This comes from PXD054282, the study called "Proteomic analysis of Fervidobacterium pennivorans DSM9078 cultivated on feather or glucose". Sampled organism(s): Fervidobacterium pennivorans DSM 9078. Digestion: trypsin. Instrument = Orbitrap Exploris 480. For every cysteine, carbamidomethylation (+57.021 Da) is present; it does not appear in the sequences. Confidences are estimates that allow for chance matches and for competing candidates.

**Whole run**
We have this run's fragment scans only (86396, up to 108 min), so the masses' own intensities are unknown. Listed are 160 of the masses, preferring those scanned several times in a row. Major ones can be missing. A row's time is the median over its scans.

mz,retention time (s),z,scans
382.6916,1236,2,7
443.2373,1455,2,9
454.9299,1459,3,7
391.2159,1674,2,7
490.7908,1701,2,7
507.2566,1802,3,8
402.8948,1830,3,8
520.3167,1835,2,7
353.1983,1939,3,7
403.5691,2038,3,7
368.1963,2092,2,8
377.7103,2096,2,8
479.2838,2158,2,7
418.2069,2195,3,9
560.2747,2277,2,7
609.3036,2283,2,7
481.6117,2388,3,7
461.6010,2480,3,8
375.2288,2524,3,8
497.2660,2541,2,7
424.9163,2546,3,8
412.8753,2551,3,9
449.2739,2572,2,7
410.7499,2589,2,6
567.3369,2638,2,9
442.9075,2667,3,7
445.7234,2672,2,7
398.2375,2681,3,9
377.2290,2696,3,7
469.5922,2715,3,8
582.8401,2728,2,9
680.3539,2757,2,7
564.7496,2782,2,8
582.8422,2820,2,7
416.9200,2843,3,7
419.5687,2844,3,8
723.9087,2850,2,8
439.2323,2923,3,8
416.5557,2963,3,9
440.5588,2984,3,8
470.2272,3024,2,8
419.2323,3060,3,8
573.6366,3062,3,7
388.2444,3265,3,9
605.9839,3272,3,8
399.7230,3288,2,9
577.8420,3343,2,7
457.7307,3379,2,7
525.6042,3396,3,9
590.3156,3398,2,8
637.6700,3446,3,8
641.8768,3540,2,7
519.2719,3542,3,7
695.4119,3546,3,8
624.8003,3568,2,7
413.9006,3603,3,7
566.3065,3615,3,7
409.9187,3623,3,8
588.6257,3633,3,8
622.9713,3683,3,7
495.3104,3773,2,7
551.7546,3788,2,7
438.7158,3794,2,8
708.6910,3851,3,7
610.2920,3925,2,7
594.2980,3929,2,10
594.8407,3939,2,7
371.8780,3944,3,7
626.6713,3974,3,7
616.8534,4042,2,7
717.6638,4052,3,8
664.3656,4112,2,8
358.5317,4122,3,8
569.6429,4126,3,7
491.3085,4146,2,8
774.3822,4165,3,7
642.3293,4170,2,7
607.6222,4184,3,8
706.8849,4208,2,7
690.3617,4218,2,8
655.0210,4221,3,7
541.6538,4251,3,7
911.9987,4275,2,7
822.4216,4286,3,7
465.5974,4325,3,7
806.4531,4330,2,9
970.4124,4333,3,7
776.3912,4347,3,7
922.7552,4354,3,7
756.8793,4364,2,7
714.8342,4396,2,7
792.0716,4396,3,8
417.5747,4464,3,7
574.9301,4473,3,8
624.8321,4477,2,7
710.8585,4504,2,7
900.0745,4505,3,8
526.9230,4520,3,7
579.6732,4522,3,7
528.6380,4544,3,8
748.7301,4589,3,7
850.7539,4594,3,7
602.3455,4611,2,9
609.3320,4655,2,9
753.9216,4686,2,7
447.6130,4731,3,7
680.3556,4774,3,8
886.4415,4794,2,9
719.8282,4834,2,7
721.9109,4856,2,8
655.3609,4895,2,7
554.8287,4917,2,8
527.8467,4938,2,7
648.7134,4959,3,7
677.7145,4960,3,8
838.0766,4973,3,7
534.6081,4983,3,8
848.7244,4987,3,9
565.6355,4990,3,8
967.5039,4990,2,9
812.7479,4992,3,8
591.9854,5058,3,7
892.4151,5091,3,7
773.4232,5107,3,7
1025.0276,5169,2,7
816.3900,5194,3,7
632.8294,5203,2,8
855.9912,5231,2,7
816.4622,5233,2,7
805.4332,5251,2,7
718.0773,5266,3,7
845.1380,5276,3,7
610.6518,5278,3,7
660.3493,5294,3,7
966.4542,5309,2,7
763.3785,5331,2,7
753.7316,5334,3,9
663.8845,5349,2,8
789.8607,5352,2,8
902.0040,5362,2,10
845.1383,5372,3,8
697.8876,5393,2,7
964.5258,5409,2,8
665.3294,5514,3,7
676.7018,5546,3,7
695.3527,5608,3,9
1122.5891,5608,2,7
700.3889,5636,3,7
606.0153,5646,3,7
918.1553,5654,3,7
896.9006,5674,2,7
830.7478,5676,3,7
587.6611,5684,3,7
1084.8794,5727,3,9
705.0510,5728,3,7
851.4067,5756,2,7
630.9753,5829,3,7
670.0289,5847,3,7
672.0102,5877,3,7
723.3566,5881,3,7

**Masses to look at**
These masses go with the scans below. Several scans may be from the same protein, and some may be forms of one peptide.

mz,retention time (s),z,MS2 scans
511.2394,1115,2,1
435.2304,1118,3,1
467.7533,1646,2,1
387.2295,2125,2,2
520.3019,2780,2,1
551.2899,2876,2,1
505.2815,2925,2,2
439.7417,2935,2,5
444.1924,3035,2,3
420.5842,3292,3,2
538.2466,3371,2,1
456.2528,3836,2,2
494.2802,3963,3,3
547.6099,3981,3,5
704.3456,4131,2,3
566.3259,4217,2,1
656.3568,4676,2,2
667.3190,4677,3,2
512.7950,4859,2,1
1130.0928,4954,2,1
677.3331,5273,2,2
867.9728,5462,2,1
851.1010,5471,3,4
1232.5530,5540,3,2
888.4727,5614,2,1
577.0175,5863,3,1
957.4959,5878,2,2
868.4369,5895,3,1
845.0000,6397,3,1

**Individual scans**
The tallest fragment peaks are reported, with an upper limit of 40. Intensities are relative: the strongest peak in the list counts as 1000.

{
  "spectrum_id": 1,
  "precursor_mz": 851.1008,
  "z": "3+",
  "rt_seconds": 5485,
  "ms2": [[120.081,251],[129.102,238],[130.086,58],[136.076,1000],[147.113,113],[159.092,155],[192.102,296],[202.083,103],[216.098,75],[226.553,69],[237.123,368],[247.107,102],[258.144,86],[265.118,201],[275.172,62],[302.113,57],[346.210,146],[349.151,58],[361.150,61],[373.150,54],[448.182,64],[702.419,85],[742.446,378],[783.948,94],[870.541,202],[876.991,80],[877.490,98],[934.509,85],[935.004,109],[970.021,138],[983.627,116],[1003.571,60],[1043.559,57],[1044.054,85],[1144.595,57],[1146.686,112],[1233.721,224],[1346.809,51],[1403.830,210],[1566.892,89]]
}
Fragment matches:
- 147.113: y1 +K
- 275.172: y2 +Q
- 346.210: y3 +A
- 742.446: y7
- 870.541: y8 +K
- 983.627: y9 +I
- 1146.686: y10 +Y
- 1233.721: y11 +S
- 1346.809: y12 +L
- 1403.830: y13 +G
- 702.419: y13++
- 1566.892: y14 +Y
- 783.948: y14++
- 876.991: y15++ +W
- 934.509: y16++ +D
- 970.021: y17++ +A
- 1043.559: y18++ +F
- 265.118: b2 +YT
- 129.102: y1-H2O
- 130.086: y1-NH3
- 258.144: y2-NH3
- 247.107: b2-H2O
- 361.150: b3-H2O
- 448.182: b4-H2O
- 237.123: a2
- 202.083: NS internal
- 216.098: TN internal
- 302.113: DW internal
- 349.151: NSF internal
- 373.150: ADW internal
- 120.081: immonium F
- 136.076: immonium Y
- 159.092: immonium W
- 877.490: y15++ 13C
- 935.004: y16++ 13C
- 1044.054: y18++ 13C
Plausible peptides:
1. YTNSFADWYGLSYIKPSLVAQK: 99%
Source protein: Outer membrane protein beta-barrel domain-containing protein (Ferpe_1816, H9UEC4)

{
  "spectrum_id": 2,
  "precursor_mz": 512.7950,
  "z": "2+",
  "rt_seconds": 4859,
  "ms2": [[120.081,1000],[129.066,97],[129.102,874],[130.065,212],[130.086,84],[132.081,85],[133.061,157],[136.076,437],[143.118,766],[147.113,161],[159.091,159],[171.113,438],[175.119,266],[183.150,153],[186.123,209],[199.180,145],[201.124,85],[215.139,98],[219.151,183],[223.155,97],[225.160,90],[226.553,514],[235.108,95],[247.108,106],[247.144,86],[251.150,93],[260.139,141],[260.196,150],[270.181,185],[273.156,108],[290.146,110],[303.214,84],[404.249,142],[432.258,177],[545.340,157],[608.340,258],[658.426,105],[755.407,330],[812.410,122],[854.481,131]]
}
Fragment matches:
- 260.196: y2 +KL
- 404.249: y4 +SG
- 608.340: y6 +GF
- 755.407: y7 +F
- 854.481: y8 +V
- 171.113: b2 +GI
- 270.181: b3 +V
- 143.118: a2
- 273.156: SGK internal
- 120.081: immonium F
Plausible peptides:
1. GIVFGFSGKL: 99%
Source protein: Outer membrane protein beta-barrel domain-containing protein (Ferpe_1816, H9UEC4)

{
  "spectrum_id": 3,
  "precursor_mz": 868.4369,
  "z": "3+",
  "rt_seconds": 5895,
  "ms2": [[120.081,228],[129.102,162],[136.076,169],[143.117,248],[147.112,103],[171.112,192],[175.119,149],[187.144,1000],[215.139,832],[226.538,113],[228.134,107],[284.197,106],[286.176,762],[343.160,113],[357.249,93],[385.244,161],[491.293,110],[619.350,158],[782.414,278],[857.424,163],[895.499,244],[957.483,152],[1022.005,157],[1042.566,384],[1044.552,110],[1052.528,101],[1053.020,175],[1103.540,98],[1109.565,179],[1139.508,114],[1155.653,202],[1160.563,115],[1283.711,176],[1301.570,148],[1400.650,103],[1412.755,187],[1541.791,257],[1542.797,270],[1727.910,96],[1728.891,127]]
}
Fragment matches:
- 147.112: y1 +K
- 1301.570: y11
- 1400.650: y12 +V
- 857.424: y15++ +SLL
- 957.483: y17++ +TV
- 1022.005: y18++ +E
- 1103.540: y19++ +Y
- 1160.563: y20++ +N
- 171.112: b2 +LG
- 284.197: b3 +I
- 129.102: y1-H2O
- 143.117: a2
- 120.081: immonium F
- 136.076: immonium Y
Plausible peptides:
1. LGINYETVSLLVGNSRDFDDFTK: 90%
Source protein: Outer membrane protein beta-barrel domain-containing protein (Ferpe_1816, H9UEC4)
Likely also present: TLAVINDFSVEEQLFLYQSTKR/3 at m/z 867.79, with y1 175.119, b2 215.139, b3 286.176, b4 385.244, y4 491.293, y5 619.350, y6 782.414, y7 895.499, y8 1042.566, y9 1155.653, y10 1283.711, y11 1412.755, y12 1541.791

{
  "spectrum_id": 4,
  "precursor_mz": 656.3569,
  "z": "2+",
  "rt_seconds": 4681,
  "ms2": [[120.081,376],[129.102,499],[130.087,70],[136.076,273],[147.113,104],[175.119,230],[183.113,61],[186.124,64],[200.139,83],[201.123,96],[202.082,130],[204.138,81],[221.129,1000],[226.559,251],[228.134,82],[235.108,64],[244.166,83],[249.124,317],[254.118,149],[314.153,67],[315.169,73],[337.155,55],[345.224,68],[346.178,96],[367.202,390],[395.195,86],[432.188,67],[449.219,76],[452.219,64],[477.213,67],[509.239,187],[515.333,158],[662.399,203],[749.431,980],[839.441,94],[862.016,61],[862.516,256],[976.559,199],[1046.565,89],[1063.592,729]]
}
Fragment matches:
- 175.119: y1 +R
- 345.224: y3 +AV
- 515.333: y5 +GL
- 662.399: y6 +F
- 749.431: y7 +S
- 862.516: y8 +I
- 976.559: y9 +N
- 1063.592: y10 +S
- 249.124: b2 +TF
- 1046.565: y10-NH3
- 432.188: b4-H2O
- 221.129: a2
- 183.113: IS-H2O internal
- 200.139: NI-CO internal
- 201.123: IS internal
- 202.082: SN internal
- 228.134: NI internal
- 235.108: FS internal
- 315.169: SNI internal
- 120.081: immonium F
Plausible peptides:
1. TFSNISFGLAVR: 99%
Source protein: Outer membrane protein beta-barrel domain-containing protein (Ferpe_1816, H9UEC4)

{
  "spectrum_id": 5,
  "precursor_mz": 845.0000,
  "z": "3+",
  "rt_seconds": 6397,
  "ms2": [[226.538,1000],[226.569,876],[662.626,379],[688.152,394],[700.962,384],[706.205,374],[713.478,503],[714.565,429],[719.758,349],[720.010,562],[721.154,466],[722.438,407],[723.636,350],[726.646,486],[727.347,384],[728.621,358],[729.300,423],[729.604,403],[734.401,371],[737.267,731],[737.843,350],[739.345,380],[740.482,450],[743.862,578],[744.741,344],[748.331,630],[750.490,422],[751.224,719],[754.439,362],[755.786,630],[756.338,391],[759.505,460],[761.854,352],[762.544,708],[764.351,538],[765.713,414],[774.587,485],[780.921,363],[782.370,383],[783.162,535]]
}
Fragment matches: nothing assigned
Plausible peptides: no reliable match

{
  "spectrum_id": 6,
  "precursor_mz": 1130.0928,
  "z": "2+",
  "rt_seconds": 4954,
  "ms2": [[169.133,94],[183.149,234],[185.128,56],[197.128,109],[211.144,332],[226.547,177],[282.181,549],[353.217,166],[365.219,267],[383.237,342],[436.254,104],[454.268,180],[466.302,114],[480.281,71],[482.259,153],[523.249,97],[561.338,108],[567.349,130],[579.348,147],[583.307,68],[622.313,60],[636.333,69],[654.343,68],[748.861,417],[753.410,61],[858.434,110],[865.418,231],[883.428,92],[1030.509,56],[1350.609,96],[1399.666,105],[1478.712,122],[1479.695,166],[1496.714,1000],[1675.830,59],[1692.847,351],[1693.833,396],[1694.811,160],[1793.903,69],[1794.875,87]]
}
Fragment matches: nothing assigned
Plausible peptides: unidentified

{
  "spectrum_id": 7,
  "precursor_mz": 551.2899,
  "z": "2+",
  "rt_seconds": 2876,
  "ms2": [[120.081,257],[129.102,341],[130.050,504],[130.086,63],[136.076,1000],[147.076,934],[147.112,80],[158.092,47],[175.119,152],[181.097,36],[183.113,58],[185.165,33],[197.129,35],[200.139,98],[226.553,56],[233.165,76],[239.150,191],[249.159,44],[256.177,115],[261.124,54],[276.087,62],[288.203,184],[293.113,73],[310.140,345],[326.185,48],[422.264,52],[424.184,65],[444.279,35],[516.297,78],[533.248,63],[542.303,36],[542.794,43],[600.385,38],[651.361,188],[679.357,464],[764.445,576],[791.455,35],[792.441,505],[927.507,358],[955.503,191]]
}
Fragment matches: nothing assigned
Plausible peptides: unknown

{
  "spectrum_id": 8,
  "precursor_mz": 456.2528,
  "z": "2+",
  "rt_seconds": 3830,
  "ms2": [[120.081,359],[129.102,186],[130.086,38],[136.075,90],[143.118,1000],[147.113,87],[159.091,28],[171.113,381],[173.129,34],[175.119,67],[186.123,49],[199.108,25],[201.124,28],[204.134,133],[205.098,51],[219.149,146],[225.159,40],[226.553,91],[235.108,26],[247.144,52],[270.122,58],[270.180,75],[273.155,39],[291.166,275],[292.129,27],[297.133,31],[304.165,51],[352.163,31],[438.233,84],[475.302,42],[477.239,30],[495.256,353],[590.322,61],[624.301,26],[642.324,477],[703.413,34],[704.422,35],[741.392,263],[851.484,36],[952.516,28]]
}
Relative to scan 2, the neutral mass is about 113.08 Da lighter. The peaks in common include that scan's b2 and b3. Moved by the same mass: scan 2's y2 to 147.113 (y1 here), y4 to 291.166 (y3 here), y6 to 495.256 (y5 here), y7 to 642.324 (y6 here), y8 to 741.392 (y7 here).
Fragment matches:
- 147.113: y1 +K
- 204.134: y2 +G
- 291.166: y3 +S
- 438.233: y4 +F
- 495.256: y5 +G
- 642.324: y6 +F
- 741.392: y7 +V
- 171.113: b2 +GI
- 270.180: b3 +V
- 129.102: y1-H2O
- 130.086: y1-NH3
- 186.123: y2-H2O
- 273.155: y3-H2O
- 143.118: a2
- 205.098: FG internal
- 219.149: VF-CO internal
- 235.108: FS internal
- 247.144: VF internal
- 292.129: GFS internal
- 304.165: VFG internal
- 352.163: FGF internal
- 120.081: immonium F
Plausible peptides:
1. GIVFGFSGK: 99%
Source protein: Outer membrane protein beta-barrel domain-containing protein (Ferpe_1816, H9UEC4)

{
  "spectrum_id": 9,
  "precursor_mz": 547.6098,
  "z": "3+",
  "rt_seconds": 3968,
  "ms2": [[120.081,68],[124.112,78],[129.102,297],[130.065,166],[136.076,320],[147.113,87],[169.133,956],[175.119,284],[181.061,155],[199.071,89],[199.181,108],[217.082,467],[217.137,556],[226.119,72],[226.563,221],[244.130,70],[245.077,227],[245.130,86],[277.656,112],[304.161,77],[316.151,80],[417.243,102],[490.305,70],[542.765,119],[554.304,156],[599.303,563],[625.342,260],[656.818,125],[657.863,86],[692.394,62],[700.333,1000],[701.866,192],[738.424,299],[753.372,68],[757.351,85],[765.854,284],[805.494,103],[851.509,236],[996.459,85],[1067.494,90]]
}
Fragment matches: nothing assigned
Plausible peptides: unassigned

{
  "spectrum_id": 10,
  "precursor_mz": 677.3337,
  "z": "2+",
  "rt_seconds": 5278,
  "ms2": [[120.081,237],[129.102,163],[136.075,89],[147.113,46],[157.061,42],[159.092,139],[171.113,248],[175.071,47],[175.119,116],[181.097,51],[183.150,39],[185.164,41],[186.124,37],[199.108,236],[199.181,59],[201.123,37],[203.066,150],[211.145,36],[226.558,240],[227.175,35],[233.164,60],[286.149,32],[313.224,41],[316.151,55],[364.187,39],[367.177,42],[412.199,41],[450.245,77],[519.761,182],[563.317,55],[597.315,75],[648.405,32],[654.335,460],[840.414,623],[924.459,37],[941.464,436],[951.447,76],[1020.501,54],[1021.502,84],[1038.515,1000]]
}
Fragment matches:
- 175.119: y1 +R
- 450.245: y3 +FQ
- 597.315: y4 +F
- 654.335: y5 +G
- 840.414: y6 +W
- 941.464: y7 +T
- 1038.515: y8 +P
- 519.761: y8++
- 203.066: b2 +SD
- 316.151: b3 +I
- 286.149: y2-NH3
- 412.199: y6-NH3++
- 1020.501: y8-H2O
- 175.071: a2
- 171.113: PT-CO internal
- 181.097: PT-H2O internal
- 183.150: IP-CO internal
- 199.108: PT internal
- 211.145: IP internal
- 120.081: immonium F
- 159.092: immonium W
Plausible peptides:
1. SDIPTWGFFQR: 99%
Source protein: 4-alpha-L-fucosyltransferase (Fuc4NAc transferase) (Ferpe_1102, H9UCG3)

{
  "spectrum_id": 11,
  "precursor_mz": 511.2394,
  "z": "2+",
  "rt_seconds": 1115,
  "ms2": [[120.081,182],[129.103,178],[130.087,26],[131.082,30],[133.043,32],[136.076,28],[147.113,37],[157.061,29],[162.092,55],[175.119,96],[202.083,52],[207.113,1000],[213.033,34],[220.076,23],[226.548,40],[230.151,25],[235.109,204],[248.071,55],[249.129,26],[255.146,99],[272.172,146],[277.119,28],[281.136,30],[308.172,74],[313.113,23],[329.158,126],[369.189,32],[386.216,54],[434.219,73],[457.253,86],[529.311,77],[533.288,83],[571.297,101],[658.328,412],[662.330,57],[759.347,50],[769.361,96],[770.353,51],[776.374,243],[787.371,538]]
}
Fragment matches:
- 175.119: y1 +R
- 272.172: y2 +P
- 386.216: y3 +N
- 457.253: y4 +A
- 571.297: y5 +N
- 658.328: y6 +S
- 787.371: y7 +E
- 235.109: b2 +SF
- 255.146: y2-NH3
- 369.189: y3-NH3
- 769.361: y7-H2O
- 207.113: a2
- 202.083: SN internal
- 277.119: FE internal
- 120.081: immonium F
Plausible peptides:
1. SFESNANPR: 99%
Source protein: Outer membrane protein beta-barrel domain-containing protein (Ferpe_1816, H9UEC4)

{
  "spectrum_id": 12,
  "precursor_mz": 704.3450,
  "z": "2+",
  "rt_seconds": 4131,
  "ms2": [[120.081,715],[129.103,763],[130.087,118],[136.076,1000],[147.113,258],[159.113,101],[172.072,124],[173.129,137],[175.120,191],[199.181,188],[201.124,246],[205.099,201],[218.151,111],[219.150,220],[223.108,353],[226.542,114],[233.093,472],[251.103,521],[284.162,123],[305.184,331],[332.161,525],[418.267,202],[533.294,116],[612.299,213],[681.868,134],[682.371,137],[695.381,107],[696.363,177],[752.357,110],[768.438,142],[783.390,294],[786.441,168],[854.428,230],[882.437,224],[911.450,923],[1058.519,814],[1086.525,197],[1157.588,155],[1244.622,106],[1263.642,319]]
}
Fragment matches:
- 147.113: y1 +K
- 218.151: y2 +A
- 305.184: y3 +S
- 418.267: y4 +I
- 533.294: y5 +D
- 696.363: y6 +Y
- 783.390: y7 +S
- 854.428: y8 +A
- 911.450: y9 +G
- 1058.519: y10 +F
- 1157.588: y11 +V
- 1244.622: y12 +S
- 251.103: b2 +YS
- 129.103: y1-H2O
- 130.087: y1-NH3
- 201.124: y2-NH3
- 233.093: b2-H2O
- 332.161: b3-H2O
- 223.108: a2
- 205.099: FG internal
- 120.081: immonium F
- 136.076: immonium Y
Plausible peptides:
1. YSVFGASYDISAK: 99%
Source protein: Outer membrane protein beta-barrel domain-containing protein (Ferpe_1816, H9UEC4)

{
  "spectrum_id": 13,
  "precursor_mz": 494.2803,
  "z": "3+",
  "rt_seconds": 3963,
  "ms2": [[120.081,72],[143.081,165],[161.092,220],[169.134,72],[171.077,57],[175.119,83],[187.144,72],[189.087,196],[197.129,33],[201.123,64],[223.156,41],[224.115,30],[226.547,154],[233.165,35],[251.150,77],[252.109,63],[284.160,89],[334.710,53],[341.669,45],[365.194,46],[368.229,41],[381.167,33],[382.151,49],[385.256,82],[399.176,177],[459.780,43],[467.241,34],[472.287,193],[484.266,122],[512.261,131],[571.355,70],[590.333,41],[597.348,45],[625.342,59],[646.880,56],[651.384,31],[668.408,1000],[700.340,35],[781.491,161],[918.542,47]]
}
Fragment matches:
- 175.119: y1 +R
- 385.256: y3 +PI
- 472.287: y4 +S
- 571.355: y5 +V
- 668.408: y6 +P
- 334.710: y6++
- 781.491: y7 +L
- 918.542: y8 +H
- 459.780: y8++
- 590.333: y10++ +FN
- 646.880: y11++ +I
- 189.087: b2 +ST
- 700.340: b6
- 368.229: y3-NH3
- 651.384: y6-NH3
- 171.077: b2-H2O
- 284.160: b3-H2O
- 341.669: b6-H2O++
- 161.092: a2
- 169.134: PV-CO internal
- 197.129: PV internal
- 223.156: HL-CO internal
- 224.115: NH-CO internal
- 251.150: HL internal
- 252.109: NH internal
- 365.194: NHL internal
- 399.176: FNH internal
- 512.261: IFNH internal
- 120.081: immonium F
Plausible peptides:
1. STIFNHLPVSPIR: 99%
Source protein: Outer membrane protein beta-barrel domain-containing protein (Ferpe_1816, H9UEC4)

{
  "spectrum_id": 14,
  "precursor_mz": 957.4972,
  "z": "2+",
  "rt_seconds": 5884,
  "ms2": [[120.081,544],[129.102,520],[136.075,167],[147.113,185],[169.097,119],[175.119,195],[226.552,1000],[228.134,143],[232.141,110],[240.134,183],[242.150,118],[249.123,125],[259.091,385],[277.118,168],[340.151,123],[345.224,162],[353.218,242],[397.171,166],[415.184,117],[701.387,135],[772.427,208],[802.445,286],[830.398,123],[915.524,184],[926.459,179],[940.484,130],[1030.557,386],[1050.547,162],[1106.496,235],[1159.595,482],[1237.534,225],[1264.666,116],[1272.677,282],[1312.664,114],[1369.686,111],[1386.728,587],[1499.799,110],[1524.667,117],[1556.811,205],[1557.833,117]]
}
Fragment matches: nothing assigned
Plausible peptides: unidentified

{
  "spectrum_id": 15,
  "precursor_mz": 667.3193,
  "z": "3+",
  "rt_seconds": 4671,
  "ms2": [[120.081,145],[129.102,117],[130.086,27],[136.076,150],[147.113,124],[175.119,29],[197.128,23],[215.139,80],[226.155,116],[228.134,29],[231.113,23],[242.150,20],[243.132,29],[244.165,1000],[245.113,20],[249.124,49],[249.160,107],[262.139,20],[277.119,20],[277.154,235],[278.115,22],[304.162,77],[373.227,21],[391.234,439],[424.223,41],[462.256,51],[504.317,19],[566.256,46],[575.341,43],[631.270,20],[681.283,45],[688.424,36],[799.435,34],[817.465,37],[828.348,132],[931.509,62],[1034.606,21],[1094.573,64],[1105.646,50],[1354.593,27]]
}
Fragment matches:
- 175.119: y1 +R
- 304.162: y2 +E
- 566.256: y4 +FD
- 681.283: y5 +D
- 828.348: y6 +F
- 1354.593: y11
- 277.119: b2 +EF
- 249.124: a2
- 120.081: immonium F
Plausible peptides:
1. EFLQKPDNSIFDFDER: 90%
Source protein: 4-alpha-L-fucosyltransferase (Fuc4NAc transferase) (Ferpe_1102, H9UCG3)

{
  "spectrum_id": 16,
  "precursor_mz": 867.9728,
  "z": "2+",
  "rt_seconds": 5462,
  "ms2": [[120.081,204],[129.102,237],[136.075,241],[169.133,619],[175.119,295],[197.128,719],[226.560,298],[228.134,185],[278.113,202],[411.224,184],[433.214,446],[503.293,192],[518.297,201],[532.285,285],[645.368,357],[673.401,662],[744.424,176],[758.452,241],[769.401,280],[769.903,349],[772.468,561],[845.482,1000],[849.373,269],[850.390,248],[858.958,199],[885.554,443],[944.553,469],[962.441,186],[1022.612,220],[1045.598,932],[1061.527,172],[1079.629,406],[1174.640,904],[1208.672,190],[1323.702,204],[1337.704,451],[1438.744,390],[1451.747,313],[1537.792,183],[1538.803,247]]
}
Fragment matches:
- 175.119: y1 +R
- 433.214: y4 +GNS
- 532.285: y5 +V
- 645.368: y6 +L
- 758.452: y7 +L
- 845.482: y8 +S
- 944.553: y9 +V
- 1045.598: y10 +T
- 1174.640: y11 +E
- 1337.704: y12 +Y
- 1451.747: y13 +N
- 228.134: IN internal
- 278.113: NY internal
- 136.075: immonium Y
Plausible peptides:
1. LGINYETVSLLVGNSR: 99%
Source protein: Outer membrane protein beta-barrel domain-containing protein (Ferpe_1816, H9UEC4)

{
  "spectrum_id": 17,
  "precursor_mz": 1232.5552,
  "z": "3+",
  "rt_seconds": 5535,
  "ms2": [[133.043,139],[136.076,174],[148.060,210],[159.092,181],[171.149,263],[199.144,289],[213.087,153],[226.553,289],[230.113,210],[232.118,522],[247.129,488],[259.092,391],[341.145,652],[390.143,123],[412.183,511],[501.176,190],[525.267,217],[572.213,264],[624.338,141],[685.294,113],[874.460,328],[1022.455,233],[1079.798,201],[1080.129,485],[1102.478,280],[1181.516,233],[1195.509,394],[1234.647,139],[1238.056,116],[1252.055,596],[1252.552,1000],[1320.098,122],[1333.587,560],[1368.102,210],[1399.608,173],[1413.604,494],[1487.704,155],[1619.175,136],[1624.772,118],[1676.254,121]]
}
Fragment matches: nothing assigned
Plausible peptides: none found

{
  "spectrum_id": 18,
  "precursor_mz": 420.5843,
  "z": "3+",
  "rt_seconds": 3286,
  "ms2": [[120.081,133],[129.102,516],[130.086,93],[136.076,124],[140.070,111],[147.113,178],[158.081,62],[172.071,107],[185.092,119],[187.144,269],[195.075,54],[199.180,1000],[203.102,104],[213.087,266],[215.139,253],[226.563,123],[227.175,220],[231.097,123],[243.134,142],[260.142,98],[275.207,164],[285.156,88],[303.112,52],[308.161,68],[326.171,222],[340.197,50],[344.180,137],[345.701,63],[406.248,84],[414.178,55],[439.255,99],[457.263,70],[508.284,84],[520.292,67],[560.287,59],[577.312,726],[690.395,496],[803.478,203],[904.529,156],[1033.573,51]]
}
Fragment matches:
- 147.113: y1 +K
- 275.207: y2 +K
- 406.248: y3 +M
- 520.292: y4 +N
- 577.312: y5 +G
- 690.395: y6 +I
- 345.701: y6++
- 803.478: y7 +L
- 904.529: y8 +T
- 1033.573: y9 +E
- 227.175: b2 +LI
- 457.263: b4 +ET
- 129.102: y1-H2O
- 130.086: y1-NH3
- 560.287: y5-NH3
- 508.284: y9-H2O++
- 439.255: b4-H2O
- 199.180: a2
- 172.071: GN internal
- 187.144: TL-CO internal
- 203.102: ET-CO internal
- 213.087: ET-H2O internal
- 215.139: TL internal
- 231.097: ET internal
- 243.134: IE internal
- 260.142: MK internal
- 285.156: IGN internal
- 303.112: GNM internal
- 326.171: IET-H2O internal
- 344.180: IET internal
Plausible peptides:
1. LIETLIGNMKK: 99%
Source protein: Outer membrane protein beta-barrel domain-containing protein (Ferpe_1816, H9UEC4)

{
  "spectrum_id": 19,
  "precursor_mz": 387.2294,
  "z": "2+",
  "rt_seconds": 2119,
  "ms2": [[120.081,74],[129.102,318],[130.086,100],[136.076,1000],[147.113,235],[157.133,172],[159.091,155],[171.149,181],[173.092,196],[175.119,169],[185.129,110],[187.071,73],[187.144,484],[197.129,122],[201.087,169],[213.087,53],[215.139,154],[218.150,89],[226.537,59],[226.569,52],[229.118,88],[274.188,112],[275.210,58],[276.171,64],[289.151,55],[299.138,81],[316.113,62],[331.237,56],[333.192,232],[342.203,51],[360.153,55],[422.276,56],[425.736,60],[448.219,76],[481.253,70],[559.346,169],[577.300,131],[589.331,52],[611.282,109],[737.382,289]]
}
Fragment matches:
- 175.119: y1 +R
- 274.188: y2 +V
- 215.139: b2 +IT
- 197.129: b2-H2O
- 187.144: a2
Plausible peptides:
1. ITIGDVR: 50%
2. LAISDVR: 10%
3. another sequence or form: 40%
More than one peptide fits the precursor and some of the fragments.
Source protein: L-glutamate gamma-semialdehyde dehydrogenase (Ferpe_1995, H9UEV0), if the peptide is right

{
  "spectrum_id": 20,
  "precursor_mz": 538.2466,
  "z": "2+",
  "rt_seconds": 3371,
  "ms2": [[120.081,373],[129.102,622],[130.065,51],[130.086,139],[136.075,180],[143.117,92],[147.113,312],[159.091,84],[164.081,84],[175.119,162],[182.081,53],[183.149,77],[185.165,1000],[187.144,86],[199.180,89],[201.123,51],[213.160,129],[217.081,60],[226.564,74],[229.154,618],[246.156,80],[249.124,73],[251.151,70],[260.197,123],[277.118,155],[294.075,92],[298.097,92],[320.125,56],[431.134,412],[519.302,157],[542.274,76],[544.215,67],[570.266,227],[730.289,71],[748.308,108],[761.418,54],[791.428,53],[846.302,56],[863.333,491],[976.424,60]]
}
Fragment matches:
- 294.075: y2 +CD
- 431.134: y3 +H
- 544.215: y4 +L
- 748.308: y6 +GF
- 863.333: y7 +D
- 976.424: y8 +I
- 213.160: b2 +VI
- 185.165: a2
- 251.151: LH internal
- 298.097: HC internal
- 320.125: DGF internal
- 120.081: immonium F
Plausible peptides:
1. VIDGFLHCD: 99%
Source protein: F0F1-type ATP synthase, epsilon subunit (Ferpe_0648, H9UB84)

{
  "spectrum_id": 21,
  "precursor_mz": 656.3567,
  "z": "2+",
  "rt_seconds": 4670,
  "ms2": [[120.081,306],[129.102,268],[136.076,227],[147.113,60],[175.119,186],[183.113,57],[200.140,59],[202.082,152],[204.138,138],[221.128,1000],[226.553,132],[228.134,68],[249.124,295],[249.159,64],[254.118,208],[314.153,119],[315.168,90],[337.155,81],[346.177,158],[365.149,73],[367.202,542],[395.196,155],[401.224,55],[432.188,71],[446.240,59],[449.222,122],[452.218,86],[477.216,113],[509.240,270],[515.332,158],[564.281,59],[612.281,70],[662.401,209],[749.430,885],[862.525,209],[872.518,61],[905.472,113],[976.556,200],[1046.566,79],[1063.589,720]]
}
The same precursor as scan 4 and at about the same time. The peaks in common include that scan's b2, y1, y5, y6, y7, y9 and y10.
Fragment matches:
- 175.119: y1 +R
- 515.332: y5
- 662.401: y6 +F
- 749.430: y7 +S
- 976.556: y9 +NI
- 1063.589: y10 +S
- 249.124: b2 +TF
- 1046.566: y10-NH3
- 432.188: b4-H2O
- 221.128: a2
- 200.140: NI-CO internal
- 202.082: SN internal
- 228.134: NI internal
- 315.168: SNI internal
- 120.081: immonium F
Plausible peptides:
1. TFSNISFGLAVR: 99%
Source protein: Outer membrane protein beta-barrel domain-containing protein (Ferpe_1816, H9UEC4)

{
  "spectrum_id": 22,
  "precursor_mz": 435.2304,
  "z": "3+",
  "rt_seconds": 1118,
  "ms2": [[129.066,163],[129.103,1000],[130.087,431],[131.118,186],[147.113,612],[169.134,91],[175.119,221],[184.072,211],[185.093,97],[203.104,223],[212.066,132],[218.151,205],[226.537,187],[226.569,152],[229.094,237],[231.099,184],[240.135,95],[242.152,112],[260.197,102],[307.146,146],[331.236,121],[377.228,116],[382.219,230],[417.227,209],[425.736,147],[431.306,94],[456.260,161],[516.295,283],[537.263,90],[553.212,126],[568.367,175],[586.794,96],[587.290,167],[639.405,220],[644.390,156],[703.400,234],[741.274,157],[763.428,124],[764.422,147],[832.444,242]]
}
Fragment matches:
- 147.113: y1 +K
- 260.197: y2 +L
- 703.400: y6
- 832.444: y7 +E
- 242.152: b2 +IQ
- 129.103: y1-H2O
- 130.087: y1-NH3
- 586.794: y10-H2O++
- 587.290: y10-NH3++
Plausible peptides:
1. IQTEEGEEKLK: 99%
Source protein: F0F1-type ATP synthase, epsilon subunit (Ferpe_0648, H9UB84)

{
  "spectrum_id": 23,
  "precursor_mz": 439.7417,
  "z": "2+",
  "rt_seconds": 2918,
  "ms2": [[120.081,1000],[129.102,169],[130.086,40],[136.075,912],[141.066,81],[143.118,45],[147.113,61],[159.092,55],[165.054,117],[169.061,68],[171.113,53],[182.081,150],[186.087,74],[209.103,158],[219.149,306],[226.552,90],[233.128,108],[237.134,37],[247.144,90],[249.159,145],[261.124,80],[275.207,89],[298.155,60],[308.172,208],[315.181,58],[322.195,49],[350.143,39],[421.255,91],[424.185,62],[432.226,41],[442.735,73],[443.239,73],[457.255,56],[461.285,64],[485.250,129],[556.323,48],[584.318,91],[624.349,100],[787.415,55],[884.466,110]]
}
Fragment matches: nothing assigned
Plausible peptides: none found
A peptide near this m/z would explain some peaks: FVANPYYWKK/3 at m/z 439.23, with y1 147.113, b2 247.144, y2 275.207, b4 432.226, y3 461.285, y4 624.349, y5 787.415, y6 884.466

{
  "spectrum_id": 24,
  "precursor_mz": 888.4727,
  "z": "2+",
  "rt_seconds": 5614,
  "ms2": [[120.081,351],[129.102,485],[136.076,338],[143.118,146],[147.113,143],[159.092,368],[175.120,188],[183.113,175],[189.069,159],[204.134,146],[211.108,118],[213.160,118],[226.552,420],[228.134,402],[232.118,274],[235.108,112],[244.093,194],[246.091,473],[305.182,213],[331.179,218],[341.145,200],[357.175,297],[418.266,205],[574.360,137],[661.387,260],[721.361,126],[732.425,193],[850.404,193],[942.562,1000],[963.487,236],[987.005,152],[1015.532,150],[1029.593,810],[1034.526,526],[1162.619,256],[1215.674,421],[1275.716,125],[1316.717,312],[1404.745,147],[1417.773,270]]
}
Fragment matches: nothing assigned
Plausible peptides: not identified

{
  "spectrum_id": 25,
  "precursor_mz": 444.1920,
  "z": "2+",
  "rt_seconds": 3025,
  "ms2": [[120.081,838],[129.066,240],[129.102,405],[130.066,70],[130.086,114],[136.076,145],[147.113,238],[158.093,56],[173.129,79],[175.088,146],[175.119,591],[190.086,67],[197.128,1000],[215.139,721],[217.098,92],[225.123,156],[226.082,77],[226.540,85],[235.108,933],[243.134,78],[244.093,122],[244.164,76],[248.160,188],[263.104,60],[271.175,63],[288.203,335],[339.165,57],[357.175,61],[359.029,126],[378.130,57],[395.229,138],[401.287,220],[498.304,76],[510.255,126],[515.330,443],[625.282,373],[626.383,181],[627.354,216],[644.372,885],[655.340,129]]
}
Fragment matches:
- 147.113: y1 +K
- 248.160: y2 +T
- 395.229: y3 +F
- 510.255: y4 +D
- 625.282: y5 +D
- 263.104: b2 +DF
- 378.130: b3 +D
- 129.102: y1-H2O
- 130.086: y1-NH3
- 235.108: a2
- 120.081: immonium F
Plausible peptides:
1. DFDDFTK: 99%
Source protein: Outer membrane protein beta-barrel domain-containing protein (Ferpe_1816, H9UEC4)

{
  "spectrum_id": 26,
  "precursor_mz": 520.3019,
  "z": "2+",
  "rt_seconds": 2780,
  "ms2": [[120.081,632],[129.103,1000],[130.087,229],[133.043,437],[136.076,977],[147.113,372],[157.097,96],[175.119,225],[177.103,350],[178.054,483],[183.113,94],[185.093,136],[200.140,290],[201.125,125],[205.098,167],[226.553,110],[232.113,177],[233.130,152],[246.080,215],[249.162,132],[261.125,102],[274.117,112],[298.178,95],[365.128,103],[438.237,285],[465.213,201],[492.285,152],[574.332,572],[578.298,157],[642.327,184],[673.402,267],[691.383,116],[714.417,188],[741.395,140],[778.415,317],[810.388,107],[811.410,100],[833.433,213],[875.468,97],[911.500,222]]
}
Relative to scan 8, this peptide measures about 128.10 Da heavier. Recurring here: that scan's y1, y4, y6 and y7.
Fragment matches:
- 147.113: y1 +K
- 438.237: y4 +FSG
- 642.327: y6 +FG
- 741.395: y7 +V
- 911.500: y9 +GI
- 129.103: y1-H2O
- 130.087: y1-NH3
- 120.081: immonium F
Plausible peptides:
1. KGIVFGFSGK: 99%
Source protein: Outer membrane protein beta-barrel domain-containing protein (Ferpe_1816, H9UEC4)
Likely also present: YPSLLGM[Oxidation]NK/2 at m/z 519.77, with b2 261.125, y4 465.213, y5 578.298, y6 691.383, y7 778.415, y8 875.468

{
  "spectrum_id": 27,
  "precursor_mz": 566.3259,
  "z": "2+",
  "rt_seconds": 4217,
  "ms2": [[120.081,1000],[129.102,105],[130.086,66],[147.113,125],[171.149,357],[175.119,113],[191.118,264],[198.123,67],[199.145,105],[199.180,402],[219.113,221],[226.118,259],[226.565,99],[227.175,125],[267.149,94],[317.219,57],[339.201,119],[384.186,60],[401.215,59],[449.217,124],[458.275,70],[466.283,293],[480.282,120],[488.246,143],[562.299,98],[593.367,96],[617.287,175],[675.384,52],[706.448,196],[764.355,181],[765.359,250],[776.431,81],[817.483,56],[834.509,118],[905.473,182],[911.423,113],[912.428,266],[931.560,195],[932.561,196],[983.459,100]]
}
Relative to scan 18, this peptide measures about 128.09 Da lighter. Shared peaks include that scan's b2 and y1. Moved by the same mass: scan 18's y5 to 449.217 (y4 here), y6 to 562.299 (y5 here), y7 to 675.384 (y6 here), y8 to 776.431 (y7 here), y9 to 905.473 (y8 here).
Fragment matches:
- 147.113: y1 +K
- 449.217: y4 +GNM
- 562.299: y5 +I
- 675.384: y6 +L
- 776.431: y7 +T
- 905.473: y8 +E
- 227.175: b2 +LI
- 129.102: y1-H2O
- 130.086: y1-NH3
- 199.180: a2
Plausible peptides:
1. LIETLIGNMK: 99%
Source protein: Outer membrane protein beta-barrel domain-containing protein (Ferpe_1816, H9UEC4)
Likely also present: FAFFESPER/2 at m/z 565.27, with y1 175.119, b2 219.113, y3 401.215, y4 488.246, y5 617.287, y6 764.355, y7 911.423

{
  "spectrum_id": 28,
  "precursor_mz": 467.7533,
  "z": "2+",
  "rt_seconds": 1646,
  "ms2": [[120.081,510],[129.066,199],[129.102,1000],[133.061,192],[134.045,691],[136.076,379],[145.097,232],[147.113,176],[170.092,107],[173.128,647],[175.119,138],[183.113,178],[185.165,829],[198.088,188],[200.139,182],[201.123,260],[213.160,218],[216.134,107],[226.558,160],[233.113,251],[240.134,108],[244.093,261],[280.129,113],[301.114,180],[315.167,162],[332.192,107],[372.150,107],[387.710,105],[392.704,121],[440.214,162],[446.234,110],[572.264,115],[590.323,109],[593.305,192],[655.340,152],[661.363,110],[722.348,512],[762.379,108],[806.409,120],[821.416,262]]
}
Fragment matches:
- 147.113: y1 +K
- 332.192: y3 +NA
- 446.234: y4 +N
- 593.305: y5 +F
- 722.348: y6 +E
- 821.416: y7 +V
- 213.160: b2 +IV
- 129.102: y1-H2O
- 200.139: y2-H2O
- 201.123: y2-NH3
- 315.167: y3-NH3
- 185.165: a2
- 120.081: immonium F
Plausible peptides:
1. IVEFNNAK: 99%
Source protein: F0F1-type ATP synthase, epsilon subunit (Ferpe_0648, H9UB84)

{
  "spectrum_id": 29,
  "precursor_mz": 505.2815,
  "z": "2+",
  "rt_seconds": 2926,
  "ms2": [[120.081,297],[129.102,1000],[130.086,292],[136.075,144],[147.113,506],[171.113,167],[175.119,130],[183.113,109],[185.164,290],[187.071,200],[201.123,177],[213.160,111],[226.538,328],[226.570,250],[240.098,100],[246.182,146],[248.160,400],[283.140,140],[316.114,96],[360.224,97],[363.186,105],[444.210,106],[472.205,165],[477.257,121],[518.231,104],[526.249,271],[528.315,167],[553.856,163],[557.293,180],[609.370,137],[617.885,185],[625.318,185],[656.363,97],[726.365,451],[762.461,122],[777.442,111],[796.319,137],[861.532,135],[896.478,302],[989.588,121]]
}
Fragment matches:
- 147.113: y1 +K
- 248.160: y2 +T
- 363.186: y3 +D
- 526.249: y4 +Y
- 625.318: y5 +V
- 726.365: y6 +T
- 896.478: y8 +GI
- 171.113: b2 +LG
- 129.102: y1-H2O
- 130.086: y1-NH3
- 136.075: immonium Y
Plausible peptides:
1. LGITVYDTK: 99%
Source protein: 4-alpha-L-fucosyltransferase (Fuc4NAc transferase) (Ferpe_1102, H9UCG3)

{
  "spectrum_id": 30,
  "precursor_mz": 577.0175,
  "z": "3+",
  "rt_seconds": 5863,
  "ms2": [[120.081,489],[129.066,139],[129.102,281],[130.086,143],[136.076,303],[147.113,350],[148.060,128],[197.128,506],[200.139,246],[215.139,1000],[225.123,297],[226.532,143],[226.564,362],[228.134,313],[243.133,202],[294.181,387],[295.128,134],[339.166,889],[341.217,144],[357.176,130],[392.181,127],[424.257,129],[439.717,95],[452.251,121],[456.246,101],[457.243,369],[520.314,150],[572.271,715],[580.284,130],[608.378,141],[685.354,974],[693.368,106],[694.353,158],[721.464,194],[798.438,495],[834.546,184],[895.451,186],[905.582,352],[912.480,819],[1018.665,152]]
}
Fragment matches:
- 147.113: y1 +K
- 608.378: y5
- 721.464: y6 +L
- 834.546: y7 +L
- 905.582: y8 +A
- 1018.665: y9 +L
- 129.102: y1-H2O
- 130.086: y1-NH3
- 580.284: b6-H2O
- 693.368: b7-H2O
- 694.353: b7-NH3
- 136.076: immonium Y
Plausible peptides:
1. QQGLGNILALLYLGKK: 80%
2. QQGLGNILALLYIGKK: 5%
Leucine and isoleucine cannot be told apart here.
Source protein: 4-alpha-L-fucosyltransferase (Fuc4NAc transferase) (Ferpe_1102, H9UCG3)
Likely also present: ELNLLDYFK/2 at m/z 577.81, with b2 243.133, y2 294.181, b3 357.176, y3 457.243, y4 572.271, y5 685.354, y6 798.438, y7 912.480

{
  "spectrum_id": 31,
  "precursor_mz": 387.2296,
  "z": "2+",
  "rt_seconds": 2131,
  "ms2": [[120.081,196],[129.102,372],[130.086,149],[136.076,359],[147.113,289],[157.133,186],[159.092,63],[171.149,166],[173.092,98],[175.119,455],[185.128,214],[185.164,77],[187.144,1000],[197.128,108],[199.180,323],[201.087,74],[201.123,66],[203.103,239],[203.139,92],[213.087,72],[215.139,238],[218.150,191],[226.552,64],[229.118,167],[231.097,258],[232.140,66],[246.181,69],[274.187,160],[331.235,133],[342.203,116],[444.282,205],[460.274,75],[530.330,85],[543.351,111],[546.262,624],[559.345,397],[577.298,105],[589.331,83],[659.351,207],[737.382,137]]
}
Fragment matches:
- 175.119: y1 +R
- 274.187: y2 +V
- 589.331: y5 +ISD
- 185.128: b2 +LA
- 157.133: a2
Plausible peptides:
1. LAISDVR: 90%
Source protein: F0F1-type ATP synthase, epsilon subunit (Ferpe_0648, H9UB84)

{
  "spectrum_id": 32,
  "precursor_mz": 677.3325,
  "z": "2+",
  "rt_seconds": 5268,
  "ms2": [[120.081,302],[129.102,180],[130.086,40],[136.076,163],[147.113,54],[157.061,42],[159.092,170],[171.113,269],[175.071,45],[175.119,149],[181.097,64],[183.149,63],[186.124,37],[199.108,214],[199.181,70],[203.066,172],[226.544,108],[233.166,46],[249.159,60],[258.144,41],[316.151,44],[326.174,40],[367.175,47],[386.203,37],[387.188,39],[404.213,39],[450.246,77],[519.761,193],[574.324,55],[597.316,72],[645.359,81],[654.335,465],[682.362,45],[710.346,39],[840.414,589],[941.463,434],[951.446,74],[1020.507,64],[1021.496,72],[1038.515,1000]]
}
Same precursor as scan 10 and at about the same time. Shared peaks include that scan's y1, y3, y4, y5, y6, y7, y8 and y8++.
Fragment matches:
- 175.119: y1 +R
- 450.246: y3 +FQ
- 597.316: y4 +F
- 654.335: y5 +G
- 840.414: y6 +W
- 941.463: y7 +T
- 1038.515: y8 +P
- 519.761: y8++
- 203.066: b2 +SD
- 316.151: b3 +I
- 1020.507: y8-H2O
- 1021.496: y8-NH3
- 175.071: a2
- 171.113: PT-CO internal
- 181.097: PT-H2O internal
- 199.108: PT internal
- 326.174: DIP internal
- 120.081: immonium F
- 159.092: immonium W
Plausible peptides:
1. SDIPTWGFFQR: 99%
Source protein: 4-alpha-L-fucosyltransferase (Fuc4NAc transferase) (Ferpe_1102, H9UCG3)

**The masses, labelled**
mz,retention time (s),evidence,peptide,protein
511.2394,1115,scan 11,SFESNANPR,Outer membrane protein beta-barrel domain-containing protein (H9UEC4)
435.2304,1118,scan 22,IQTEEGEEKLK,"F0F1-type ATP synthase, epsilon subunit (H9UB84)"
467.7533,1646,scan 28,IVEFNNAK,"F0F1-type ATP synthase, epsilon subunit (H9UB84)"
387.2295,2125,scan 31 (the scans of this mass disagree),LAISDVR,"F0F1-type ATP synthase, epsilon subunit (H9UB84)"
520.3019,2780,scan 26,KGIVFGFSGK,Outer membrane protein beta-barrel domain-containing protein (H9UEC4)
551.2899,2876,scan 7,unknown,-
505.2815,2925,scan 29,LGITVYDTK,4-alpha-L-fucosyltransferase (Fuc4NAc transferase) (H9UCG3)
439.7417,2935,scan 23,unknown,-
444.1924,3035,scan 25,DFDDFTK,Outer membrane protein beta-barrel domain-containing protein (H9UEC4)
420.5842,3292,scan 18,LIETLIGNMKK,Outer membrane protein beta-barrel domain-containing protein (H9UEC4)
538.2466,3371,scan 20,VIDGFLHCD,"F0F1-type ATP synthase, epsilon subunit (H9UB84)"
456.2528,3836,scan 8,GIVFGFSGK,Outer membrane protein beta-barrel domain-containing protein (H9UEC4)
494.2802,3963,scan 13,STIFNHLPVSPIR,Outer membrane protein beta-barrel domain-containing protein (H9UEC4)
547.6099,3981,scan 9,unknown,-
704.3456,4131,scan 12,YSVFGASYDISAK,Outer membrane protein beta-barrel domain-containing protein (H9UEC4)
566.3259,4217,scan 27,LIETLIGNMK,Outer membrane protein beta-barrel domain-containing protein (H9UEC4)
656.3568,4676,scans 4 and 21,TFSNISFGLAVR,Outer membrane protein beta-barrel domain-containing protein (H9UEC4)
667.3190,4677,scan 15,EFLQKPDNSIFDFDER,4-alpha-L-fucosyltransferase (Fuc4NAc transferase) (H9UCG3)
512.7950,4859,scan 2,GIVFGFSGKL,Outer membrane protein beta-barrel domain-containing protein (H9UEC4)
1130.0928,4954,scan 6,unknown,-
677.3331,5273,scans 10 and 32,SDIPTWGFFQR,4-alpha-L-fucosyltransferase (Fuc4NAc transferase) (H9UCG3)
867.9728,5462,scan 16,LGINYETVSLLVGNSR,Outer membrane protein beta-barrel domain-containing protein (H9UEC4)
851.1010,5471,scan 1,YTNSFADWYGLSYIKPSLVAQK,Outer membrane protein beta-barrel domain-containing protein (H9UEC4)
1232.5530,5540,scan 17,unknown,-
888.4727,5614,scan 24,unknown,-
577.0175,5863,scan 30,QQGLGNILALLYLGKK (I or L uncertain),4-alpha-L-fucosyltransferase (Fuc4NAc transferase) (H9UCG3)
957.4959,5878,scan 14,unknown,-
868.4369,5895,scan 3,LGINYETVSLLVGNSRDFDDFTK,Outer membrane protein beta-barrel domain-containing protein (H9UEC4)
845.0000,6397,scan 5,unknown,-

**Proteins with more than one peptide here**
- Scans 1, 2, 3, 4, 8, 11, 12, 13, 16, 18, 21, 25, 26 and 27: 13 peptides of Outer membrane protein beta-barrel domain-containing protein (Ferpe_1816, H9UEC4). These scans cover residues 35-56, 76-84, 97-165 and 229-240 of its 243 residues.
- Scans 10, 15, 29, 30 and 32: 4 peptides of 4-alpha-L-fucosyltransferase (Fuc4NAc transferase) (Ferpe_1102, H9UCG3). These scans cover residues 275-290 and 295-330 of its 358 residues.
- Scans 20, 22, 28 and 31: 4 peptides of F0F1-type ATP synthase, epsilon subunit (Ferpe_0648, H9UB84). These scans cover residues 11-18 and 42-68 of its 95 residues.